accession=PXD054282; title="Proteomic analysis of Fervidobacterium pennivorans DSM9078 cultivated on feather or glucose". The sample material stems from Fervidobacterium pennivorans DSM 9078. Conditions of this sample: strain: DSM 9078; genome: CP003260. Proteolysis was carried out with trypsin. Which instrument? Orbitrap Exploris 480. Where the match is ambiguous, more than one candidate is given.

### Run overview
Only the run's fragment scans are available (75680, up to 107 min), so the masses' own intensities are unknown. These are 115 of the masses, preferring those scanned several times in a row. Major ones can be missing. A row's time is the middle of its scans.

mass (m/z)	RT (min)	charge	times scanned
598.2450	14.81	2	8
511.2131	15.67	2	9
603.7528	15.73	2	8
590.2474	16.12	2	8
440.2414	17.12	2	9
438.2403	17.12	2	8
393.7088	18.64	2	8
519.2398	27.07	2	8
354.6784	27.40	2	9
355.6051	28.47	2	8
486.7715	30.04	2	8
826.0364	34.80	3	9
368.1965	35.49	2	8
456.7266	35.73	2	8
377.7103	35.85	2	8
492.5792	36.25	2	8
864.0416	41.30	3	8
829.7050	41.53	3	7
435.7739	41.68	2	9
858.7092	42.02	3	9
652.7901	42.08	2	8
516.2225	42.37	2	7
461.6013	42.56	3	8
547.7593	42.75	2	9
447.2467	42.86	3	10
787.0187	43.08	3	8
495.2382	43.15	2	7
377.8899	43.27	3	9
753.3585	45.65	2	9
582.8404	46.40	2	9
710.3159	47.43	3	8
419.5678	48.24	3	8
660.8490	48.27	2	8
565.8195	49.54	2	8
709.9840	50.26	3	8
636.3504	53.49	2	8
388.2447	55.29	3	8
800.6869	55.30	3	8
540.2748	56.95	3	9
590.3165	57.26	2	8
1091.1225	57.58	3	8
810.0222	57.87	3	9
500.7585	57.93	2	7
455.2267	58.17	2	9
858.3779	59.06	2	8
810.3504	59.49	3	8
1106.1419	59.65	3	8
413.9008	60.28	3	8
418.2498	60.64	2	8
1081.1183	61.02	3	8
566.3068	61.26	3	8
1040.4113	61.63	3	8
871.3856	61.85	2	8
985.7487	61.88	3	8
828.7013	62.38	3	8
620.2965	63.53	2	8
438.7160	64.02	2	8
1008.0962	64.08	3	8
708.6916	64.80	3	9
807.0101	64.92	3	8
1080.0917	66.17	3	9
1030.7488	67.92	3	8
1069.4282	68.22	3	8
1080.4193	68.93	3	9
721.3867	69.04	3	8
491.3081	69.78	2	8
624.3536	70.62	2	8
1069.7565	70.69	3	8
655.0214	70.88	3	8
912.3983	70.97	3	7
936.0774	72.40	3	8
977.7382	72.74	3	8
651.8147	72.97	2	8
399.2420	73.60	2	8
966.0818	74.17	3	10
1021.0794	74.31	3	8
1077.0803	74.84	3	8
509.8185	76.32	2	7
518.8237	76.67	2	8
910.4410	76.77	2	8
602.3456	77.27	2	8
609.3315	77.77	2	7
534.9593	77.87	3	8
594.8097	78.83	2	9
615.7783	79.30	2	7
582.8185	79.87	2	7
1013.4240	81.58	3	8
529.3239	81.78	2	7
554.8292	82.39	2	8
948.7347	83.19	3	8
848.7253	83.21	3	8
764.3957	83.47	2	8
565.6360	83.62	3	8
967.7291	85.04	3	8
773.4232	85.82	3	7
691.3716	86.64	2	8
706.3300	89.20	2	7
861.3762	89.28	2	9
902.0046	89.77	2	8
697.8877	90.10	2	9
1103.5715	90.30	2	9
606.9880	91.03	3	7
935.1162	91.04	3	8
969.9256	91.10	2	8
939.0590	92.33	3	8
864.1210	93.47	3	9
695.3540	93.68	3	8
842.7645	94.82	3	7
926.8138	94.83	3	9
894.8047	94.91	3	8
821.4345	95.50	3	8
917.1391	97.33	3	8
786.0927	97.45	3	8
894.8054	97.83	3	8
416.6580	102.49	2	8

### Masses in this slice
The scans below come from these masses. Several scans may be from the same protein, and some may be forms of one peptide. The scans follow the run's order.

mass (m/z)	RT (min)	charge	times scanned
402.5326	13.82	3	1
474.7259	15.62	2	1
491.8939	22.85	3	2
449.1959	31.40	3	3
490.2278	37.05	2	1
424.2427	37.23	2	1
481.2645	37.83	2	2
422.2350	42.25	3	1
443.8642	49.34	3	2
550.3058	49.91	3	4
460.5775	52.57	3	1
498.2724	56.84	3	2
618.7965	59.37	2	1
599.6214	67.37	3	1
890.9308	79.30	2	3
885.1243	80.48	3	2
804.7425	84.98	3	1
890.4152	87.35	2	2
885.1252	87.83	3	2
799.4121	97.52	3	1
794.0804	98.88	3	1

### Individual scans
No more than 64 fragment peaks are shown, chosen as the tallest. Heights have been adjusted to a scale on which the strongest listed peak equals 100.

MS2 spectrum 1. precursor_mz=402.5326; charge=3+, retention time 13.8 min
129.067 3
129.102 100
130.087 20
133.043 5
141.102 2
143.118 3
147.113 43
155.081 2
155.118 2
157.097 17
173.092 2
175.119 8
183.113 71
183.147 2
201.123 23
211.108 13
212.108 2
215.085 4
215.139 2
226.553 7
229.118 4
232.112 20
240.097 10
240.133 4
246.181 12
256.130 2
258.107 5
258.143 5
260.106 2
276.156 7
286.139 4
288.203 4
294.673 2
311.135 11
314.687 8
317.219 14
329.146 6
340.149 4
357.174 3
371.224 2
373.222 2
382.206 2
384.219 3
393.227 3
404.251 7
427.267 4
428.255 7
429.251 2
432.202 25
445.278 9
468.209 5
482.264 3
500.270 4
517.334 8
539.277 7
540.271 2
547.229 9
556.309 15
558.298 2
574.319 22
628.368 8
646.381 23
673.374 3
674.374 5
Top candidate: AEQNEVMKEK
How sure: 0.98
Other contenders: none
Fragment assignments: 129.102 y1-H2O; 130.087 y1-NH3; 147.113 y1; 173.092 a2; 258.143 y2-H2O; 276.156 y2; 311.135 b3-H2O; 329.146 b3; 382.206 y6++; 404.251 y3

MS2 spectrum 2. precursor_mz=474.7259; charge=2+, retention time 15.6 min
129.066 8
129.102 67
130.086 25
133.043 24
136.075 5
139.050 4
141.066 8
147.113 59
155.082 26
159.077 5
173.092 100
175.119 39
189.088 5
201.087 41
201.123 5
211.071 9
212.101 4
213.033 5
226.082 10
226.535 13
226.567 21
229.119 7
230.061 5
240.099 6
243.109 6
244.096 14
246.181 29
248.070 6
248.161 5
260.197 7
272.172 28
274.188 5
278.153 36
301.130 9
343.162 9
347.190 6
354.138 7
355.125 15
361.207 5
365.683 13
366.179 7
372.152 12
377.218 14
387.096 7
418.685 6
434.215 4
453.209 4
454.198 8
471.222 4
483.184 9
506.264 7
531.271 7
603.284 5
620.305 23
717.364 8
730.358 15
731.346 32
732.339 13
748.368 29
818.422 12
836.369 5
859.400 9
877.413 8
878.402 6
Top candidate: AEQNEVMK
How sure: 0.99
Other contenders: none
Fragment assignments: 129.102 y1-H2O; 130.086 y1-NH3; 147.113 y1; 173.092 a2; 201.087 b2; 201.123 int EV-CO; 229.119 int EV; 243.109 int QN; 278.153 y2; 343.162 int NEV; 354.138 int EQN-H2O; 365.683 y6-H2O++; 366.179 y6-NH3++; 372.152 int EQN; 377.218 y3; 471.222 int QNEV; 506.264 y4; 603.284 y5-NH3; 620.305 y5; 730.358 y6-H2O; 731.346 y6-NH3; 748.368 y6; 859.400 y7-H2O; 877.413 y7

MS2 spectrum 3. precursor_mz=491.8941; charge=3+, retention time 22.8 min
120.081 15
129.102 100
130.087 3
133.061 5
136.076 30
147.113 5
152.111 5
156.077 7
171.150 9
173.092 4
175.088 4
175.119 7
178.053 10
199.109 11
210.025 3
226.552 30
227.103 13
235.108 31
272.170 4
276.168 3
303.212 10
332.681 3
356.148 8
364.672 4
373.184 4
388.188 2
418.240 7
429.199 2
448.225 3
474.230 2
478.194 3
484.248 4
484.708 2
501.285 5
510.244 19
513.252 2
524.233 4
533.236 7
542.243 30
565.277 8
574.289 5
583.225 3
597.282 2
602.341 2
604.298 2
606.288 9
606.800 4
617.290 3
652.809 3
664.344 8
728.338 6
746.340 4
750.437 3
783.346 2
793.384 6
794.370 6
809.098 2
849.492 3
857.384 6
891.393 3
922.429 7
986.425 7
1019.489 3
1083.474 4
Top candidate: DFKPEEYM[Oxidation]DRK
How sure: 0.99
Other contenders: none
Fragment assignments: 120.081 imm. F; 129.102 y1-H2O; 130.087 y1-NH3; 136.076 imm. Y; 147.113 y1; 152.111 y2++; 235.108 a2; 303.212 y2; 356.148 int PEE; 364.672 y5++; 373.184 b3-H2O; 418.240 y3; 429.199 y6++; 484.708 y7-H2O++; 510.244 y8-CH4SO++; 533.236 y8-H2O++; 542.243 y8++; 565.277 y4; 574.289 y9-CH4SO++; 597.282 y9-H2O++; 606.288 y9++; 617.290 b5; 664.344 y5-CH4SO; 728.338 y5; 746.340 b6; 793.384 y6-CH4SO; 857.384 y6; 891.393 b7-H2O; 922.429 y7-CH4SO; 986.425 y7; 1083.474 y8

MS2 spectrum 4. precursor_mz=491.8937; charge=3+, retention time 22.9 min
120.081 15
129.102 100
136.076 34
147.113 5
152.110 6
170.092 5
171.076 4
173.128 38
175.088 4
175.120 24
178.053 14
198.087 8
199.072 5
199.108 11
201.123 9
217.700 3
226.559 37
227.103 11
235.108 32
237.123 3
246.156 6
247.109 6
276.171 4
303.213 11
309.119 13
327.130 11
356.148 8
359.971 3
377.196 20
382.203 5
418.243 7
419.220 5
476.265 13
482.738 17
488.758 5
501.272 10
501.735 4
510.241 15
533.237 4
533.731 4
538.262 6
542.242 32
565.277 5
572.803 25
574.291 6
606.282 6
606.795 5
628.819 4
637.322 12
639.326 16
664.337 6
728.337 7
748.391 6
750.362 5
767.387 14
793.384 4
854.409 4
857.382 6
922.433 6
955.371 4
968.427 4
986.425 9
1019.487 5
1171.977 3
Same precursor as scan 3 and at about the same time. Recurring here: that scan's y2, y2++, y3, y4, y5, y6, y7 and y8++.
Top candidate: DFKPEEYM[Oxidation]DRK
How sure: 0.99
Other contenders: none
Fragment assignments: 120.081 imm. F; 129.102 y1-H2O; 136.076 imm. Y; 147.113 y1; 152.110 y2++; 235.108 a2; 303.213 y2; 356.148 int PEE; 418.243 y3; 510.241 y8-CH4SO++; 533.237 y8-H2O++; 533.731 y8-NH3++; 542.242 y8++; 565.277 y4; 664.337 y5-CH4SO; 728.337 y5; 793.384 y6-CH4SO; 857.382 y6; 922.433 y7-CH4SO; 986.425 y7

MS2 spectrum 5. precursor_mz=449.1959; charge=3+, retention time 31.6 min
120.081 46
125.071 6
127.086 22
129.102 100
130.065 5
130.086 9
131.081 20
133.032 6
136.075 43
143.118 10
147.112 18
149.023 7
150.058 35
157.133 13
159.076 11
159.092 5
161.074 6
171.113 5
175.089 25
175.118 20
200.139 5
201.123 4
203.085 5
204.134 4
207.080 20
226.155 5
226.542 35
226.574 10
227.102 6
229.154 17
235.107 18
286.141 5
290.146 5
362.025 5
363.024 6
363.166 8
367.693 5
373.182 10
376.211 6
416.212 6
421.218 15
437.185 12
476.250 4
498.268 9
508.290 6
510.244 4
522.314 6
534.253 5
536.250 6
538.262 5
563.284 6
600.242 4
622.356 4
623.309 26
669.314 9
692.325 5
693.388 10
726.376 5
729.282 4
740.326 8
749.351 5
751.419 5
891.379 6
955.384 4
Relative to scan 4, this peptide measures about 128.09 Da lighter. Shifted by that mass: that scan's y2 to 175.118 (y1 here), y3 to 290.146 (y2 here), y4 to 437.185 (y3 here), y5 to 600.242 (y4 here), y6 to 729.282 (y5 here).
Top candidate: DFKPEEYM[Oxidation]DR
How sure: 0.99
Other contenders: none
Fragment assignments: 120.081 imm. F; 136.075 imm. Y; 175.118 y1; 235.107 a2; 290.146 y2; 373.182 b3-H2O; 437.185 y3; 536.250 y4-CH4SO; 600.242 y4; 729.282 y5; 891.379 b7-H2O; 955.384 y7

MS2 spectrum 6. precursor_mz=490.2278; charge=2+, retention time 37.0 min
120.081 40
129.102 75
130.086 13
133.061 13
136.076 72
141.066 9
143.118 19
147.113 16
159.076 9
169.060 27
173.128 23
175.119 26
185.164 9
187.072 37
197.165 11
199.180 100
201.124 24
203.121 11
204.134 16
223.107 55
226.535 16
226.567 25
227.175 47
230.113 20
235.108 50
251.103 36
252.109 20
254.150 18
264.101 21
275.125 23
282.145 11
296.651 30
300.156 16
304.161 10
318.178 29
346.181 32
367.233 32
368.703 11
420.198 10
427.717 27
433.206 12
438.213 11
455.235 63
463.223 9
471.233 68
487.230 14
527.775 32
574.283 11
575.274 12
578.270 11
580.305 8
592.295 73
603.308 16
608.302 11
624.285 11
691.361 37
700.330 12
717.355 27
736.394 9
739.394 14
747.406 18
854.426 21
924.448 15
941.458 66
Top candidate: DFNGIEER
How sure: 0.80
Other contenders: none of these, probability 0.20
Fragment assignments: 120.081 imm. F; 175.119 y1; 235.108 a2; 304.161 y2; 433.206 y3; 603.308 y5; 700.330 y6-NH3; 717.355 y6

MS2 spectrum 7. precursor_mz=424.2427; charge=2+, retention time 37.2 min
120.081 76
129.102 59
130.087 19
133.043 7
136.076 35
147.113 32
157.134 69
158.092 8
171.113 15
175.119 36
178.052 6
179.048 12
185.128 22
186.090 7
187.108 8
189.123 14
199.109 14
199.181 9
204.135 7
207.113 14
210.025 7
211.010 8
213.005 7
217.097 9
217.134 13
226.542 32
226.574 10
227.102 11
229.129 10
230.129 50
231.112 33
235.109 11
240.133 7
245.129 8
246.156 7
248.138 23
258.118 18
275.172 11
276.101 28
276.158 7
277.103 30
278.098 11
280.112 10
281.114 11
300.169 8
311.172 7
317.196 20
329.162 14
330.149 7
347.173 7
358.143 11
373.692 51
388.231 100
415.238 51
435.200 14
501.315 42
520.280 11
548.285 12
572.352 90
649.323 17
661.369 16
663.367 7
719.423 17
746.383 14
Top candidate: QFAIAAAR
How sure: 0.99
Other contenders: none
Fragment assignments: 120.081 imm. F; 158.092 y1-NH3; 175.119 y1; 229.129 y2-NH3; 246.156 y2; 248.138 a2; 300.169 y3-NH3; 317.196 y3; 329.162 b3-H2O; 330.149 b3-NH3; 347.173 b3; 388.231 y4; 415.238 precursor-H2O++; 501.315 y5; 572.352 y6; 719.423 y7

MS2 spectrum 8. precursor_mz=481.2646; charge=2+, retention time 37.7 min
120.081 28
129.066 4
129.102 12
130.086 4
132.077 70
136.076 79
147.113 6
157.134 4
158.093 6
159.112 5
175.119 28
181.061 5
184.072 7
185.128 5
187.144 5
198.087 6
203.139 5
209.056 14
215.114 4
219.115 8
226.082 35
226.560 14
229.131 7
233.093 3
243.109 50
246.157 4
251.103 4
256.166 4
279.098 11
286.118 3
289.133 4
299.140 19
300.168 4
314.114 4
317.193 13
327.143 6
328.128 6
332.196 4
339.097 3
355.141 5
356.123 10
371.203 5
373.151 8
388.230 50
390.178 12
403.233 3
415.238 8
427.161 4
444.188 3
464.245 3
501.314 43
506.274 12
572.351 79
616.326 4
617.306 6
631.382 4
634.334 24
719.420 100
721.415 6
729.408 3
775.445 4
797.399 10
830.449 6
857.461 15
Compared with scan 7, the neutral mass is about 114.04 Da heavier. Shared peaks include that scan's y1, y2, y3, y4, y5, y6 and y7.
Top candidate: NQFAIAAAR
How sure: 0.99
Other contenders: none
Fragment assignments: 120.081 imm. F; 157.134 int AI-CO; 158.093 y1-NH3; 175.119 y1; 185.128 int AI; 215.114 a2; 219.115 int FA; 226.082 b2-NH3; 229.131 y2-NH3; 243.109 b2; 246.157 y2; 256.166 int AIA; 300.168 y3-NH3; 317.193 y3; 332.196 int FAI; 371.203 y4-NH3; 373.151 b3-NH3; 388.230 y4; 390.178 b3; 403.233 int FAIA; 444.188 b4-NH3; 501.314 y5; 572.351 y6; 719.420 y7; 830.449 y8-NH3

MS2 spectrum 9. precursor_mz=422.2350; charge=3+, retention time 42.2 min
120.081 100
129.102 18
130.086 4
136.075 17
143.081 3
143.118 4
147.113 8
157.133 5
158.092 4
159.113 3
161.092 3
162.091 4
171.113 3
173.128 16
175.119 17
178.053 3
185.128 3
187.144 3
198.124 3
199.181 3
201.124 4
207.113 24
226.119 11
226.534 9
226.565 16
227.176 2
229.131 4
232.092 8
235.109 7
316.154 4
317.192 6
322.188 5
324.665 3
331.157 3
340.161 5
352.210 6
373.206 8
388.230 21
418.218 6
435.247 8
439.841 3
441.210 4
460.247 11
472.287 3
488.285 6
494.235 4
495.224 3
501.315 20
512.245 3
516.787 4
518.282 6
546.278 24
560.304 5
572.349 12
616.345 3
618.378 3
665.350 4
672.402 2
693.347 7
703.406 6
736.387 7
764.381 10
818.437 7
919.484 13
Relative to scan 8, the neutral mass is about 303.17 Da heavier. Shared peaks include that scan's y1, y3, y4, y5 and y6. Shifted by that mass: that scan's b2 to 546.278 (b4 here), b3 to 693.347 (b5 here).
Top candidate: RFNQFAIAAAR
How sure: 0.99
Other contenders: none
Fragment assignments: 120.081 imm. F; 143.081 int AA; 157.133 int AI-CO; 158.092 y1-NH3; 175.119 y1; 185.128 int AI; 229.131 y2-NH3; 317.192 y3; 388.230 y4; 418.218 b3; 501.315 y5; 518.282 a4; 546.278 b4; 572.349 y6; 665.350 a5; 693.347 b5; 736.387 a6; 764.381 b6

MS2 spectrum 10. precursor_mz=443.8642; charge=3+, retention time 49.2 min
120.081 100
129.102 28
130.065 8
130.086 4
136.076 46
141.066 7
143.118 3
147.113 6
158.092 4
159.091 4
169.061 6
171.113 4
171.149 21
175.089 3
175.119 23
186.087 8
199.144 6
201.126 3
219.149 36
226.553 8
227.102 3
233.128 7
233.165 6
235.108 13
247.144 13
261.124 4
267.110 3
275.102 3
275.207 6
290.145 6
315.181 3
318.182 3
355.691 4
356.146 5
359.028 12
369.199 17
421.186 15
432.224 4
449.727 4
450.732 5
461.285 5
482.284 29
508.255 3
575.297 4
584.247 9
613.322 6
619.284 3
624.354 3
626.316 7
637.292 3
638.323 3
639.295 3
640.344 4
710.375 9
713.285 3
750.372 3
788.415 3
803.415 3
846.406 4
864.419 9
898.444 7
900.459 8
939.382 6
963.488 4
Compared with scan 5, the neutral mass is about 16.00 Da lighter. The peaks in common include scan 5's y1 and y2. Shifted by that mass: that scan's y3 to 421.186, y4 to 584.247, y5 to 713.285, y7 to 939.382.
Top candidate: DFKPEEYMDR
How sure: 0.99
Other contenders: none
Fragment assignments: 120.081 imm. F; 136.076 imm. Y; 158.092 y1-NH3; 175.119 y1; 235.108 a2; 290.145 y2; 356.146 int PEE; 421.186 y3; 584.247 y4; 713.285 y5; 939.382 y7

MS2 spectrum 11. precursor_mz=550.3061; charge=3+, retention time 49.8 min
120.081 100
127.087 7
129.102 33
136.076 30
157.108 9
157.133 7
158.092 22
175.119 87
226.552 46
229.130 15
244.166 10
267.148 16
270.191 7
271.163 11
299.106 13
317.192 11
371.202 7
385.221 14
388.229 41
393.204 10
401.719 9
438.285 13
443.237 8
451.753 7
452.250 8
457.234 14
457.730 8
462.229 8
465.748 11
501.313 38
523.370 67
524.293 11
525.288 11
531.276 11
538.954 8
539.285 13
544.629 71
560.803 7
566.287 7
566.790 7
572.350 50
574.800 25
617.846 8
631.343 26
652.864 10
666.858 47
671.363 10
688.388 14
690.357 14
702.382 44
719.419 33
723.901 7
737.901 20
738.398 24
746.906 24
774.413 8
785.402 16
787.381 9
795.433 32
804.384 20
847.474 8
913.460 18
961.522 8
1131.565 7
Against scan 9, the neutral mass is about 384.21 Da heavier. Shared peaks include scan 9's y1, y3, y4, y5 and y6.
Top candidate: RLDRFNQFAIAAAR
How sure: 0.99
Other contenders: none
Fragment assignments: 120.081 imm. F; 127.087 b2-NH3++; 157.108 y1-H2O; 158.092 y1-NH3; 175.119 y1; 229.130 y2-NH3; 270.191 b2; 271.163 b4++; 317.192 y3; 371.202 y4-NH3; 385.221 b3; 388.229 y4; 393.204 b6-NH3++; 401.719 b6++; 457.234 b7-NH3++; 465.748 b7++; 501.313 y5; 524.293 b4-NH3; 539.285 b8++; 544.629 precursor-NH3+++; 566.287 b9-NH3++; 566.790 b9-NH3++ M+1; 572.350 y6; 574.800 b9++; 631.343 b10++; 666.858 b11++; 671.363 b5-NH3; 688.388 b5; 690.357 y12++; 702.382 b12++; 719.419 y7; 737.901 b13++; 738.398 b13++ M+1; 746.906 y13++; 785.402 b6-NH3; 847.474 y8; 913.460 b7-NH3; 961.522 y9; 1131.565 b9-NH3

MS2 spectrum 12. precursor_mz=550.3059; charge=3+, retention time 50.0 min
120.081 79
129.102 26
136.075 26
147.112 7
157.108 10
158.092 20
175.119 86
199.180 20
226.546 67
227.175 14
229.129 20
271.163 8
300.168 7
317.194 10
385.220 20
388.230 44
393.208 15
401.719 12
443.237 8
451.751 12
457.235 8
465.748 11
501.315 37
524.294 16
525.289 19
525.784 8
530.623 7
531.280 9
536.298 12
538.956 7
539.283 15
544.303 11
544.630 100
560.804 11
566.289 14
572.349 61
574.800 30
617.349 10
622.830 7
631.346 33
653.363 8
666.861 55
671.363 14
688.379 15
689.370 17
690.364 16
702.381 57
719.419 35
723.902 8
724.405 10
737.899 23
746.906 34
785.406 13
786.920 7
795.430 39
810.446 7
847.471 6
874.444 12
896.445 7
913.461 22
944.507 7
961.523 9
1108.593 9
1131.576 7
The same precursor as scan 11 and at about the same time. Shared peaks include scan 11's y4, y5, y6, y7, y8, y9, y12++ and y13++.
Top candidate: RLDRFNQFAIAAAR
How sure: 0.99
Other contenders: none
Fragment assignments: 120.081 imm. F; 157.108 y1-H2O; 158.092 y1-NH3; 175.119 y1; 229.129 y2-NH3; 271.163 b4++; 300.168 y3-NH3; 317.194 y3; 385.220 b3; 388.230 y4; 393.208 b6-NH3++; 401.719 b6++; 457.235 b7-NH3++; 465.748 b7++; 501.315 y5; 524.294 b4-NH3; 539.283 b8++; 544.303 precursor-H2O+++; 544.630 precursor-NH3+++; 566.289 b9-NH3++; 572.349 y6; 574.800 b9++; 622.830 b10-NH3++; 631.346 b10++; 666.861 b11++; 671.363 b5-NH3; 688.379 b5; 690.364 y12++; 702.381 b12++; 719.419 y7; 737.899 b13++; 746.906 y13++; 785.406 b6-NH3; 847.471 y8; 913.461 b7-NH3; 944.507 y9-NH3; 961.523 y9; 1108.593 y10; 1131.576 b9-NH3

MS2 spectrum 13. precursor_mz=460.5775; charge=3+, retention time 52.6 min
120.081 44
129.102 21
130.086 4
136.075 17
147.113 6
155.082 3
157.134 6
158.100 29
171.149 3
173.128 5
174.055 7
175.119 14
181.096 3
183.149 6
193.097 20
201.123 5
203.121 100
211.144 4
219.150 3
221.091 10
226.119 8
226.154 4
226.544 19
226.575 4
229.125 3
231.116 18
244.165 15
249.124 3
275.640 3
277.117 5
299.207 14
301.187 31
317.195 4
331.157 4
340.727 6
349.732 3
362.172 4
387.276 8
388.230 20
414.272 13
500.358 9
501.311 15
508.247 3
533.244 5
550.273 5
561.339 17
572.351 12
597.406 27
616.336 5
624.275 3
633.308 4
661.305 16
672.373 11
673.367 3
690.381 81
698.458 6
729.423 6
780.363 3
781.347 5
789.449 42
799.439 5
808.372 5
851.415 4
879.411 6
Against scan 9, this peptide measures about 115.03 Da heavier. Recurring here: scan 9's y1, y3, y4, y5 and y6. Moved by the same mass: that scan's b3 to 533.244 (b4 here), b4 to 661.305 (b5 here), b5 to 808.372 (b6 here), b6 to 879.411 (b7 here).
Top candidate: DRFNQFAIAAAR
How sure: 0.99
Other contenders: none
Fragment assignments: 120.081 imm. F; 175.119 y1; 317.195 y3; 331.157 b5++; 388.230 y4; 501.311 y5; 533.244 b4; 572.351 y6; 633.308 a5; 661.305 b5; 808.372 b6; 851.415 a7; 879.411 b7

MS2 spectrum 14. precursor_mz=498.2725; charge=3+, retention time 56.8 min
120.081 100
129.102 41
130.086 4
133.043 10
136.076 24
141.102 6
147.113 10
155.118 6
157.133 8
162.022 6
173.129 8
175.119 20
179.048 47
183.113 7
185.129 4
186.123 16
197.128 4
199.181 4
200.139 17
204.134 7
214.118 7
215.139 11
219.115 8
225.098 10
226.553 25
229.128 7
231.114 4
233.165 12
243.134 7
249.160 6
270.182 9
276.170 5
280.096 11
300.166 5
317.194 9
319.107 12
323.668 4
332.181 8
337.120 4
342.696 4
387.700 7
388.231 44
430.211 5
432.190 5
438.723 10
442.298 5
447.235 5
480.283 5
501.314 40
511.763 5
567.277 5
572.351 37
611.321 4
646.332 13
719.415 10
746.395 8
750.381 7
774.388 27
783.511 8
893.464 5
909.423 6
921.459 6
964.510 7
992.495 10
Compared with scan 13, this peptide measures about 113.09 Da heavier. Recurring here: that scan's y1, y3, y4, y5 and y6. Shifted by that mass, divided by the ion's charge: that scan's b4 to 646.332 (b5 here), b5 to 774.388 (b6 here), b5++ to 387.700 (b6++ here), b6 to 921.459 (b7 here), b7 to 992.495 (b8 here).
Top candidate: LDRFNQFAIAAAR
How sure: 0.99
Other contenders: none
Fragment assignments: 120.081 imm. F; 157.133 int AI-CO; 175.119 y1; 185.129 int AI; 214.118 int AAA; 229.128 y2-NH3; 300.166 y3-NH3; 317.194 y3; 323.668 b5++; 387.700 b6++; 388.231 y4; 501.314 y5; 572.351 y6; 646.332 b5; 719.415 y7; 746.395 a6; 774.388 b6; 893.464 a7; 921.459 b7; 992.495 b8

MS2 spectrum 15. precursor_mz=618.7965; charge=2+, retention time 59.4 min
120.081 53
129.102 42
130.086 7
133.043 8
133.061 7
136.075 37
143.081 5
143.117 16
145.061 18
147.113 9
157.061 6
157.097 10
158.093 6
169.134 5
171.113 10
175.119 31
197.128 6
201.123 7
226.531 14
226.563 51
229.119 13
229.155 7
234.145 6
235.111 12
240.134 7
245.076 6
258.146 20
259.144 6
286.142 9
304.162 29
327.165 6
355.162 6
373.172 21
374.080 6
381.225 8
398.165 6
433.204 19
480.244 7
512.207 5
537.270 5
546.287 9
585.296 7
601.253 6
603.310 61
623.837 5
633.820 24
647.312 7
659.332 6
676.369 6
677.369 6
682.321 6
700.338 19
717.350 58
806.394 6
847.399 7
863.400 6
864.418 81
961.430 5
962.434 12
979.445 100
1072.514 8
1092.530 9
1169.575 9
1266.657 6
Top candidate: SGLDFNGIEER
How sure: 0.99
Other contenders: none
Fragment assignments: 120.081 imm. F; 143.117 int GL-CO; 145.061 b2; 158.093 y1-NH3; 171.113 int GL; 175.119 y1; 201.123 int LD-CO; 229.119 int LD; 240.134 b3-H2O; 258.146 b3; 286.142 int GLD; 304.162 y2; 355.162 b4-H2O; 373.172 b4; 433.204 y3; 546.287 y4; 585.296 y5-H2O; 603.310 y5; 717.350 y6; 847.399 y7-NH3; 864.418 y7; 961.430 y8-H2O; 979.445 y8; 1092.530 y9

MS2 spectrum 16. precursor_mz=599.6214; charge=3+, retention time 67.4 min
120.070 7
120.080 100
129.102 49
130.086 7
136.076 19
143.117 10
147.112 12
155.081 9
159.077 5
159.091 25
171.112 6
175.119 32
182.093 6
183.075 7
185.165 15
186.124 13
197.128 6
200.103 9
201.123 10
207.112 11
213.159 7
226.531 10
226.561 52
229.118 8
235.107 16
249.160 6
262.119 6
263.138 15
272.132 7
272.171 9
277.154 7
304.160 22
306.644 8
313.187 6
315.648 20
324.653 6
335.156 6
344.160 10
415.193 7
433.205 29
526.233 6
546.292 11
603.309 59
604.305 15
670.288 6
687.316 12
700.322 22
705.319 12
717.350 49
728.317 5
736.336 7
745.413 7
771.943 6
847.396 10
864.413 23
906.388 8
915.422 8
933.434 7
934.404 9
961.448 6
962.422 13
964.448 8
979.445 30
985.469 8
Against scan 15, the neutral mass is about 560.26 Da heavier. The peaks in common include that scan's y1, y2, y3, y4, y5, y6, y7 and y8. Moved by the same mass: scan 15's b2 to 705.319 (b7 here), b4 to 933.434 (b9 here).
Top candidate: QAITM[Oxidation]SGLDFNGIEER
How sure: 0.99
Other contenders: none
Fragment assignments: 120.080 imm. F; 143.117 int GL-CO; 171.112 int GL; 175.119 y1; 182.093 b2-H2O; 183.075 b2-NH3; 200.103 b2; 201.123 int LD-CO; 229.118 int LD; 262.119 int FN; 304.160 y2; 313.187 b3; 415.193 y3-H2O; 433.205 y3; 546.292 y4; 603.309 y5; 687.316 b7-H2O; 700.322 y6-NH3; 705.319 b7; 717.350 y6; 847.396 y7-NH3; 864.413 y7; 915.422 b9-H2O; 933.434 b9; 961.448 y8-H2O; 962.422 y8-NH3; 979.445 y8

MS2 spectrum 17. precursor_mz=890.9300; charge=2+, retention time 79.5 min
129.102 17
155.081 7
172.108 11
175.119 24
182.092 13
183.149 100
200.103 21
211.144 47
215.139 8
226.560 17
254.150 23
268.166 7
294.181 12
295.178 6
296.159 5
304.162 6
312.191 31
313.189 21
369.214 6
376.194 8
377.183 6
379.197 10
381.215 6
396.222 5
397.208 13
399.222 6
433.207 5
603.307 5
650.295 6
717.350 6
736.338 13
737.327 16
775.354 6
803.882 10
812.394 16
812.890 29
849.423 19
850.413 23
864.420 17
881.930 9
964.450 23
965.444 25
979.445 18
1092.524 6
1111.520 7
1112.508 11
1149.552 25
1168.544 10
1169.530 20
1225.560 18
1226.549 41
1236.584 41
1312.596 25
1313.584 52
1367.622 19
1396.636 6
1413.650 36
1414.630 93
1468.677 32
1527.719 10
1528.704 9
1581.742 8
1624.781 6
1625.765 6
Relative to scan 16, the neutral mass is about 16.00 Da lighter. Shared peaks include scan 16's b3, y1, y2, y3, y5, y6, y7 and y8.
Top candidate: QAITMSGLDFNGIEER
How sure: 0.99
Other contenders: none
Fragment assignments: 172.108 a2; 175.119 y1; 182.092 b2-H2O; 200.103 b2; 295.178 b3-H2O; 296.159 b3-NH3; 304.162 y2; 313.189 b3; 396.222 b4-H2O; 397.208 b4-NH3; 433.207 y3; 603.307 y5; 717.350 y6; 864.420 y7; 881.930 precursor-H2O++; 979.445 y8; 1092.524 y9; 1149.552 y10; 1236.584 y11; 1367.622 y12; 1468.677 y13; 1581.742 y14

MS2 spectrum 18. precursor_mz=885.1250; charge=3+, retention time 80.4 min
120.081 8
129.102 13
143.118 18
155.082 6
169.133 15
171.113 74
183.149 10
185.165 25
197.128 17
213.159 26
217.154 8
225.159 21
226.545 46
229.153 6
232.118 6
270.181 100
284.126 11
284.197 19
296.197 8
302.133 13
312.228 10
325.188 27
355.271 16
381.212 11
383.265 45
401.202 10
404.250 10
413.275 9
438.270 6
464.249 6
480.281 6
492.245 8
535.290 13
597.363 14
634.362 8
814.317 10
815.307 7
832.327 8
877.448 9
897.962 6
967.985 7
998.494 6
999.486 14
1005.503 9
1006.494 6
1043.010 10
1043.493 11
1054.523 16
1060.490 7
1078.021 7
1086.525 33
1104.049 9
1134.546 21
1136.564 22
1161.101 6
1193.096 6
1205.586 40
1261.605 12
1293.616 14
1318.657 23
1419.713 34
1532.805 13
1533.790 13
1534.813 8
Top candidate: VAVLVSSGM[Oxidation]GGFLTLAEQNEVMKEK
How sure: 0.99
Other contenders: none
Fragment assignments: 120.081 imm. F; 129.102 y1-H2O; 143.118 a2; 171.113 b2; 185.165 int VL-CO; 213.159 int VL; 270.181 b3; 284.197 int AVL; 312.228 int VLV; 355.271 a4; 383.265 b4; 404.250 y3; 535.290 y4; 634.362 y5; 877.448 y7; 999.486 y18++; 1005.503 y8; 1043.010 y19++; 1054.523 y20-CH4SO++; 1086.525 y20++; 1134.546 y9; 1205.586 y10; 1318.657 y11; 1419.713 y12; 1532.805 y13

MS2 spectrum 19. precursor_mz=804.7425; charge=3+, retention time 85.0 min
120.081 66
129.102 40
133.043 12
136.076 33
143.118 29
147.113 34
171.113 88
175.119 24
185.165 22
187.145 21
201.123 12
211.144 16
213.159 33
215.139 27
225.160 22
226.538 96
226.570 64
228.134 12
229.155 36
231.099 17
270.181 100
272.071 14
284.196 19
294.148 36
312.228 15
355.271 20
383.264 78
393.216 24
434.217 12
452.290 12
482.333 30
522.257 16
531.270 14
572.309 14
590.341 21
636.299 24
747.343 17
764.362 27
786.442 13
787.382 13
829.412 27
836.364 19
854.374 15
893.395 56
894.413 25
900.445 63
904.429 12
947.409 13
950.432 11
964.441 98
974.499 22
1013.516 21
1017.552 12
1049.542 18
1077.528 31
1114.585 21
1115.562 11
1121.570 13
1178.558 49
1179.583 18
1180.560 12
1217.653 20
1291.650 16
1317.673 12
Compared with scan 18, this peptide measures about 241.15 Da lighter. The peaks in common include that scan's b2, b3 and b4. Shifted by that mass: that scan's y4 to 294.148 (y2 here), y5 to 393.216 (y3 here), y7 to 636.299 (y5 here), y8 to 764.362 (y6 here), y9 to 893.395 (y7 here).
Top candidate: VAVLVSSGM[Oxidation]GGFLTLAEQNEVM[Oxidation]K
How sure: 0.99
Other contenders: none
Fragment assignments: 120.081 imm. F; 129.102 y1-H2O; 143.118 a2; 147.113 y1; 171.113 b2; 185.165 int VL-CO; 187.145 int LT-CO; 213.159 int VL; 215.139 int LT; 270.181 b3; 284.196 int AVL; 294.148 y2; 312.228 int VLV; 355.271 a4; 383.264 b4; 393.216 y3; 482.333 b5; 522.257 y4; 636.299 y5; 747.343 y6-NH3; 764.362 y6; 893.395 y7; 900.445 y8-CH4SO; 947.409 y8-NH3; 964.441 y8; 974.499 b11; 1077.528 y9; 1121.570 b12; 1178.558 y10; 1291.650 y11; 1317.673 b14-H2O

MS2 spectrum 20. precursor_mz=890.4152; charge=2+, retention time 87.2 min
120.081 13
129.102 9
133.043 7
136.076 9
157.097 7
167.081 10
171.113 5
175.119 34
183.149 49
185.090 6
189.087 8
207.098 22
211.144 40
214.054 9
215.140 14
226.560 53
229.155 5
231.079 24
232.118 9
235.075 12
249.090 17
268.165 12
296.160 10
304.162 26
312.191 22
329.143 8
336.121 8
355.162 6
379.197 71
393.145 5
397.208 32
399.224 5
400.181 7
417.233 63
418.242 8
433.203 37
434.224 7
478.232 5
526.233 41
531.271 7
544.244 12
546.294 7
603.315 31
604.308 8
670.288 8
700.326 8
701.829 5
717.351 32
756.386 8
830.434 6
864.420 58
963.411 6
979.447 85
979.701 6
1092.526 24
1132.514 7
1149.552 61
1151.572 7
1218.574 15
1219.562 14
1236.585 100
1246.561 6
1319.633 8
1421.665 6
Against scan 16, this peptide measures about 17.03 Da lighter. The peaks in common include scan 16's y1, y2, y3, y5, y6, y7 and y8. Shifted by that mass: scan 16's b3 to 296.160.
Top candidate: [Gln->pyro-Glu]-QAITM[Oxidation]SGLDFNGIEER
How sure: 0.99
Other contenders: none
Fragment assignments: 120.081 imm. F; 171.113 int GL; 175.119 y1; 215.140 int IT; 231.079 int TM[Oxidation]-H2O; 235.075 int M[Oxidation]S; 249.090 int TM[Oxidation]; 268.165 a3; 296.160 b3; 304.162 y2; 336.121 int TM[Oxidation]S; 379.197 b4-H2O; 393.145 int TM[Oxidation]SG; 397.208 b4; 433.203 y3; 526.233 b5-H2O; 544.244 b5; 603.315 y5; 670.288 b7-H2O; 700.326 y6-NH3; 717.351 y6; 864.420 y7; 979.447 y8; 1092.526 y9; 1149.552 y10; 1218.574 y11-H2O; 1219.562 y11-NH3; 1236.585 y11

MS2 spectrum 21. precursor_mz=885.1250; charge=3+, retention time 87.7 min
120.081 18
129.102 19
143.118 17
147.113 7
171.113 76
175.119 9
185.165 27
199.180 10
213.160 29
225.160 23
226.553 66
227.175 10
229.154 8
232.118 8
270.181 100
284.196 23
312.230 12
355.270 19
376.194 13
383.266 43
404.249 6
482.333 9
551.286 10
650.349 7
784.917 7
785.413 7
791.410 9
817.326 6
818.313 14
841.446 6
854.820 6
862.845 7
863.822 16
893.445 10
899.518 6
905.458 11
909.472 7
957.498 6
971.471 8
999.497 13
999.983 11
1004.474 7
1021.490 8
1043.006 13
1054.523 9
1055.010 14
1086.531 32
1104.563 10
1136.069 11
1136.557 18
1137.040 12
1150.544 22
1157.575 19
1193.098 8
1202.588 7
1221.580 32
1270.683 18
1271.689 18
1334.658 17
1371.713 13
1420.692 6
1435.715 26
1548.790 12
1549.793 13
Same precursor as scan 18, but 7 min later. A modification may sit on another residue here, which would move the fragments between the two sites. The peaks in common include that scan's b2, b3, b4, y3, y18++, y19++ and y20++.
Top candidate: VAVLVSSGMGGFLTLAEQNEVM[Oxidation]KEK
How sure: 0.99
Other contenders: none
Fragment assignments: 120.081 imm. F; 129.102 y1-H2O; 143.118 a2; 147.113 y1; 171.113 b2; 185.165 int VL-CO; 213.160 int VL; 270.181 b3; 284.196 int AVL; 312.230 int VLV; 355.270 a4; 383.266 b4; 404.249 y3; 482.333 b5; 551.286 y4; 650.349 y5; 893.445 y7; 905.458 y16++; 957.498 y8-CH4SO; 999.497 y18++; 1004.474 y8-NH3; 1021.490 y8; 1043.006 y19++; 1054.523 y20-CH4SO++; 1086.531 y20++; 1136.069 y21++; 1150.544 y9; 1157.575 y10-CH4SO; 1221.580 y10; 1334.658 y11; 1371.713 y12-CH4SO; 1435.715 y12; 1548.790 y13; 1549.793 y13 M+1

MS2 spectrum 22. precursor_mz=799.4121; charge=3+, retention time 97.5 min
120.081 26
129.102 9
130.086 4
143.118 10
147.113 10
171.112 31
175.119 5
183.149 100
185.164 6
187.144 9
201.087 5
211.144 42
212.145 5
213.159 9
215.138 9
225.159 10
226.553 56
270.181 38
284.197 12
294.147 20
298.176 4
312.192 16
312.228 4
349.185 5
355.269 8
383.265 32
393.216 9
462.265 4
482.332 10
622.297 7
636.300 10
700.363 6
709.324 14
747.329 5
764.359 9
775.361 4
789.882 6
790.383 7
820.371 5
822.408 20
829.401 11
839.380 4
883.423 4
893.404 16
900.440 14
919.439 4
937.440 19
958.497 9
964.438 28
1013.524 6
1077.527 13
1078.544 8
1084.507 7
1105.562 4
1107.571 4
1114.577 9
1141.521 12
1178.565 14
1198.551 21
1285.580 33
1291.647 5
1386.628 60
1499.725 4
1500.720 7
Against scan 19, the neutral mass is about 15.99 Da lighter. Shared peaks include that scan's y3, y5, y6, y7, y8, y9, y10 and y11. Moved by the same mass: that scan's b11 to 958.497, b12 to 1105.562.
Top candidate: VAVLVSSGMGGFLTLAEQNEVM[Oxidation]K
How sure: 0.99
Other contenders: none
Fragment assignments: 120.081 imm. F; 129.102 y1-H2O; 130.086 y1-NH3; 143.118 a2; 147.113 y1; 171.112 b2; 270.181 b3; 284.197 int AVL; 294.147 y2; 312.228 int VLV; 355.269 a4; 383.265 b4; 393.216 y3; 482.332 b5; 636.300 y5; 700.363 y6-CH4SO; 747.329 y6-NH3; 764.359 y6; 829.401 y7-CH4SO; 893.404 y7; 900.440 y8-CH4SO; 958.497 b11; 964.438 y8; 1013.524 y9-CH4SO; 1077.527 y9; 1105.562 b12; 1114.577 y10-CH4SO; 1178.565 y10; 1291.647 y11

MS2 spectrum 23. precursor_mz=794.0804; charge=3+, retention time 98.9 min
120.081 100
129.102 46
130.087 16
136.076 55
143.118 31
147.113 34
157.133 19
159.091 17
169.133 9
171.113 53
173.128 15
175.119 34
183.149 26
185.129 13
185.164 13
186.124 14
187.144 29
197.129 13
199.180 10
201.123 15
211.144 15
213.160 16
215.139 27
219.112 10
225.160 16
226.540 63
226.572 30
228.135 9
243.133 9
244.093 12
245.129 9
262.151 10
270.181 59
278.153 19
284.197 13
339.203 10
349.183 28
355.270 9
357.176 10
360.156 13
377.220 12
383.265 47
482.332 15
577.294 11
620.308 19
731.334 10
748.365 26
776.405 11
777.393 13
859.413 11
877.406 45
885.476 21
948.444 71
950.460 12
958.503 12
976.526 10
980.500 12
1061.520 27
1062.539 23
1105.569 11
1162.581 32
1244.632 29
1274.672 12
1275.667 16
Relative to scan 22, the neutral mass is about 16.00 Da lighter. Recurring here: that scan's b2, b3, b4, b5, b11, b12 and y1. Shifted by that mass: that scan's y2 to 278.153, y3 to 377.220, y5 to 620.308, y6 to 748.365, y7 to 877.406.
Top candidate: VAVLVSSGMGGFLTLAEQNEVMK
How sure: 0.99
Other contenders: none
Fragment assignments: 120.081 imm. F; 129.102 y1-H2O; 130.087 y1-NH3; 143.118 a2; 147.113 y1; 157.133 int LA-CO; 171.113 b2; 185.129 int LA; 185.164 int VL-CO; 187.144 int LT-CO; 197.129 int LT-H2O; 213.160 int VL; 215.139 int LT; 244.093 int NE; 270.181 b3; 278.153 y2; 284.197 int AVL; 355.270 a4; 360.156 int EVM; 377.220 y3; 383.265 b4; 482.332 b5; 620.308 y5; 731.334 y6-NH3; 748.365 y6; 877.406 y7; 948.444 y8; 958.503 b11; 1061.520 y9; 1105.569 b12; 1162.581 y10; 1275.667 y11

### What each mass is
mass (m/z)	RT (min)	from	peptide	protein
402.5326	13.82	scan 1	AEQNEVMKEK	3-oxoacyl-[acyl-carrier-protein] synthase 2 (H9UBW0)
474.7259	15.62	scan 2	AEQNEVMK	3-oxoacyl-[acyl-carrier-protein] synthase 2 (H9UBW0)
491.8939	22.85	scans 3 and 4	DFKPEEYM[Oxidation]DRK	3-oxoacyl-[acyl-carrier-protein] synthase 2 (H9UBW0)
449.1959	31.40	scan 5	DFKPEEYM[Oxidation]DR	3-oxoacyl-[acyl-carrier-protein] synthase 2 (H9UBW0)
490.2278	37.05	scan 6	DFNGIEER (uncertain)	3-oxoacyl-[acyl-carrier-protein] synthase 2 (H9UBW0), if the peptide is right
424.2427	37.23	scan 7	QFAIAAAR	3-oxoacyl-[acyl-carrier-protein] synthase 2 (H9UBW0)
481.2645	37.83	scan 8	NQFAIAAAR	3-oxoacyl-[acyl-carrier-protein] synthase 2 (H9UBW0)
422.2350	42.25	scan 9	RFNQFAIAAAR	3-oxoacyl-[acyl-carrier-protein] synthase 2 (H9UBW0)
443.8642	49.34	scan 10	DFKPEEYMDR	3-oxoacyl-[acyl-carrier-protein] synthase 2 (H9UBW0)
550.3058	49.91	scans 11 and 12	RLDRFNQFAIAAAR	3-oxoacyl-[acyl-carrier-protein] synthase 2 (H9UBW0)
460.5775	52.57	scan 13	DRFNQFAIAAAR	3-oxoacyl-[acyl-carrier-protein] synthase 2 (H9UBW0)
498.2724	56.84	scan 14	LDRFNQFAIAAAR	3-oxoacyl-[acyl-carrier-protein] synthase 2 (H9UBW0)
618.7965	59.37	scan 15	SGLDFNGIEER	3-oxoacyl-[acyl-carrier-protein] synthase 2 (H9UBW0)
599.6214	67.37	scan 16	QAITM[Oxidation]SGLDFNGIEER	3-oxoacyl-[acyl-carrier-protein] synthase 2 (H9UBW0)
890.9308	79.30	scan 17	QAITMSGLDFNGIEER	3-oxoacyl-[acyl-carrier-protein] synthase 2 (H9UBW0)
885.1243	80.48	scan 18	VAVLVSSGM[Oxidation]GGFLTLAEQNEVMKEK	3-oxoacyl-[acyl-carrier-protein] synthase 2 (H9UBW0)
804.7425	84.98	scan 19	VAVLVSSGM[Oxidation]GGFLTLAEQNEVM[Oxidation]K	3-oxoacyl-[acyl-carrier-protein] synthase 2 (H9UBW0)
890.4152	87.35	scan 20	[Gln->pyro-Glu]-QAITM[Oxidation]SGLDFNGIEER	3-oxoacyl-[acyl-carrier-protein] synthase 2 (H9UBW0)
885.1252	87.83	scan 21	VAVLVSSGMGGFLTLAEQNEVM[Oxidation]KEK	3-oxoacyl-[acyl-carrier-protein] synthase 2 (H9UBW0)
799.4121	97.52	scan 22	VAVLVSSGMGGFLTLAEQNEVM[Oxidation]K	3-oxoacyl-[acyl-carrier-protein] synthase 2 (H9UBW0)
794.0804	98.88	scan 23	VAVLVSSGMGGFLTLAEQNEVMK	3-oxoacyl-[acyl-carrier-protein] synthase 2 (H9UBW0)

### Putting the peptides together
- Scans 1, 2, 3, 4, 5, 7, 8, 9, 10, 11, 12, 13, 14, 15, 16, 17, 18, 19, 20, 21, 22 and 23: 14 peptides of 3-oxoacyl-[acyl-carrier-protein] synthase 2 (Ferpe_0891, H9UBW0). These scans cover residues 55-65 and 69-123 of its 411 residues. Scan 6 may belong here too.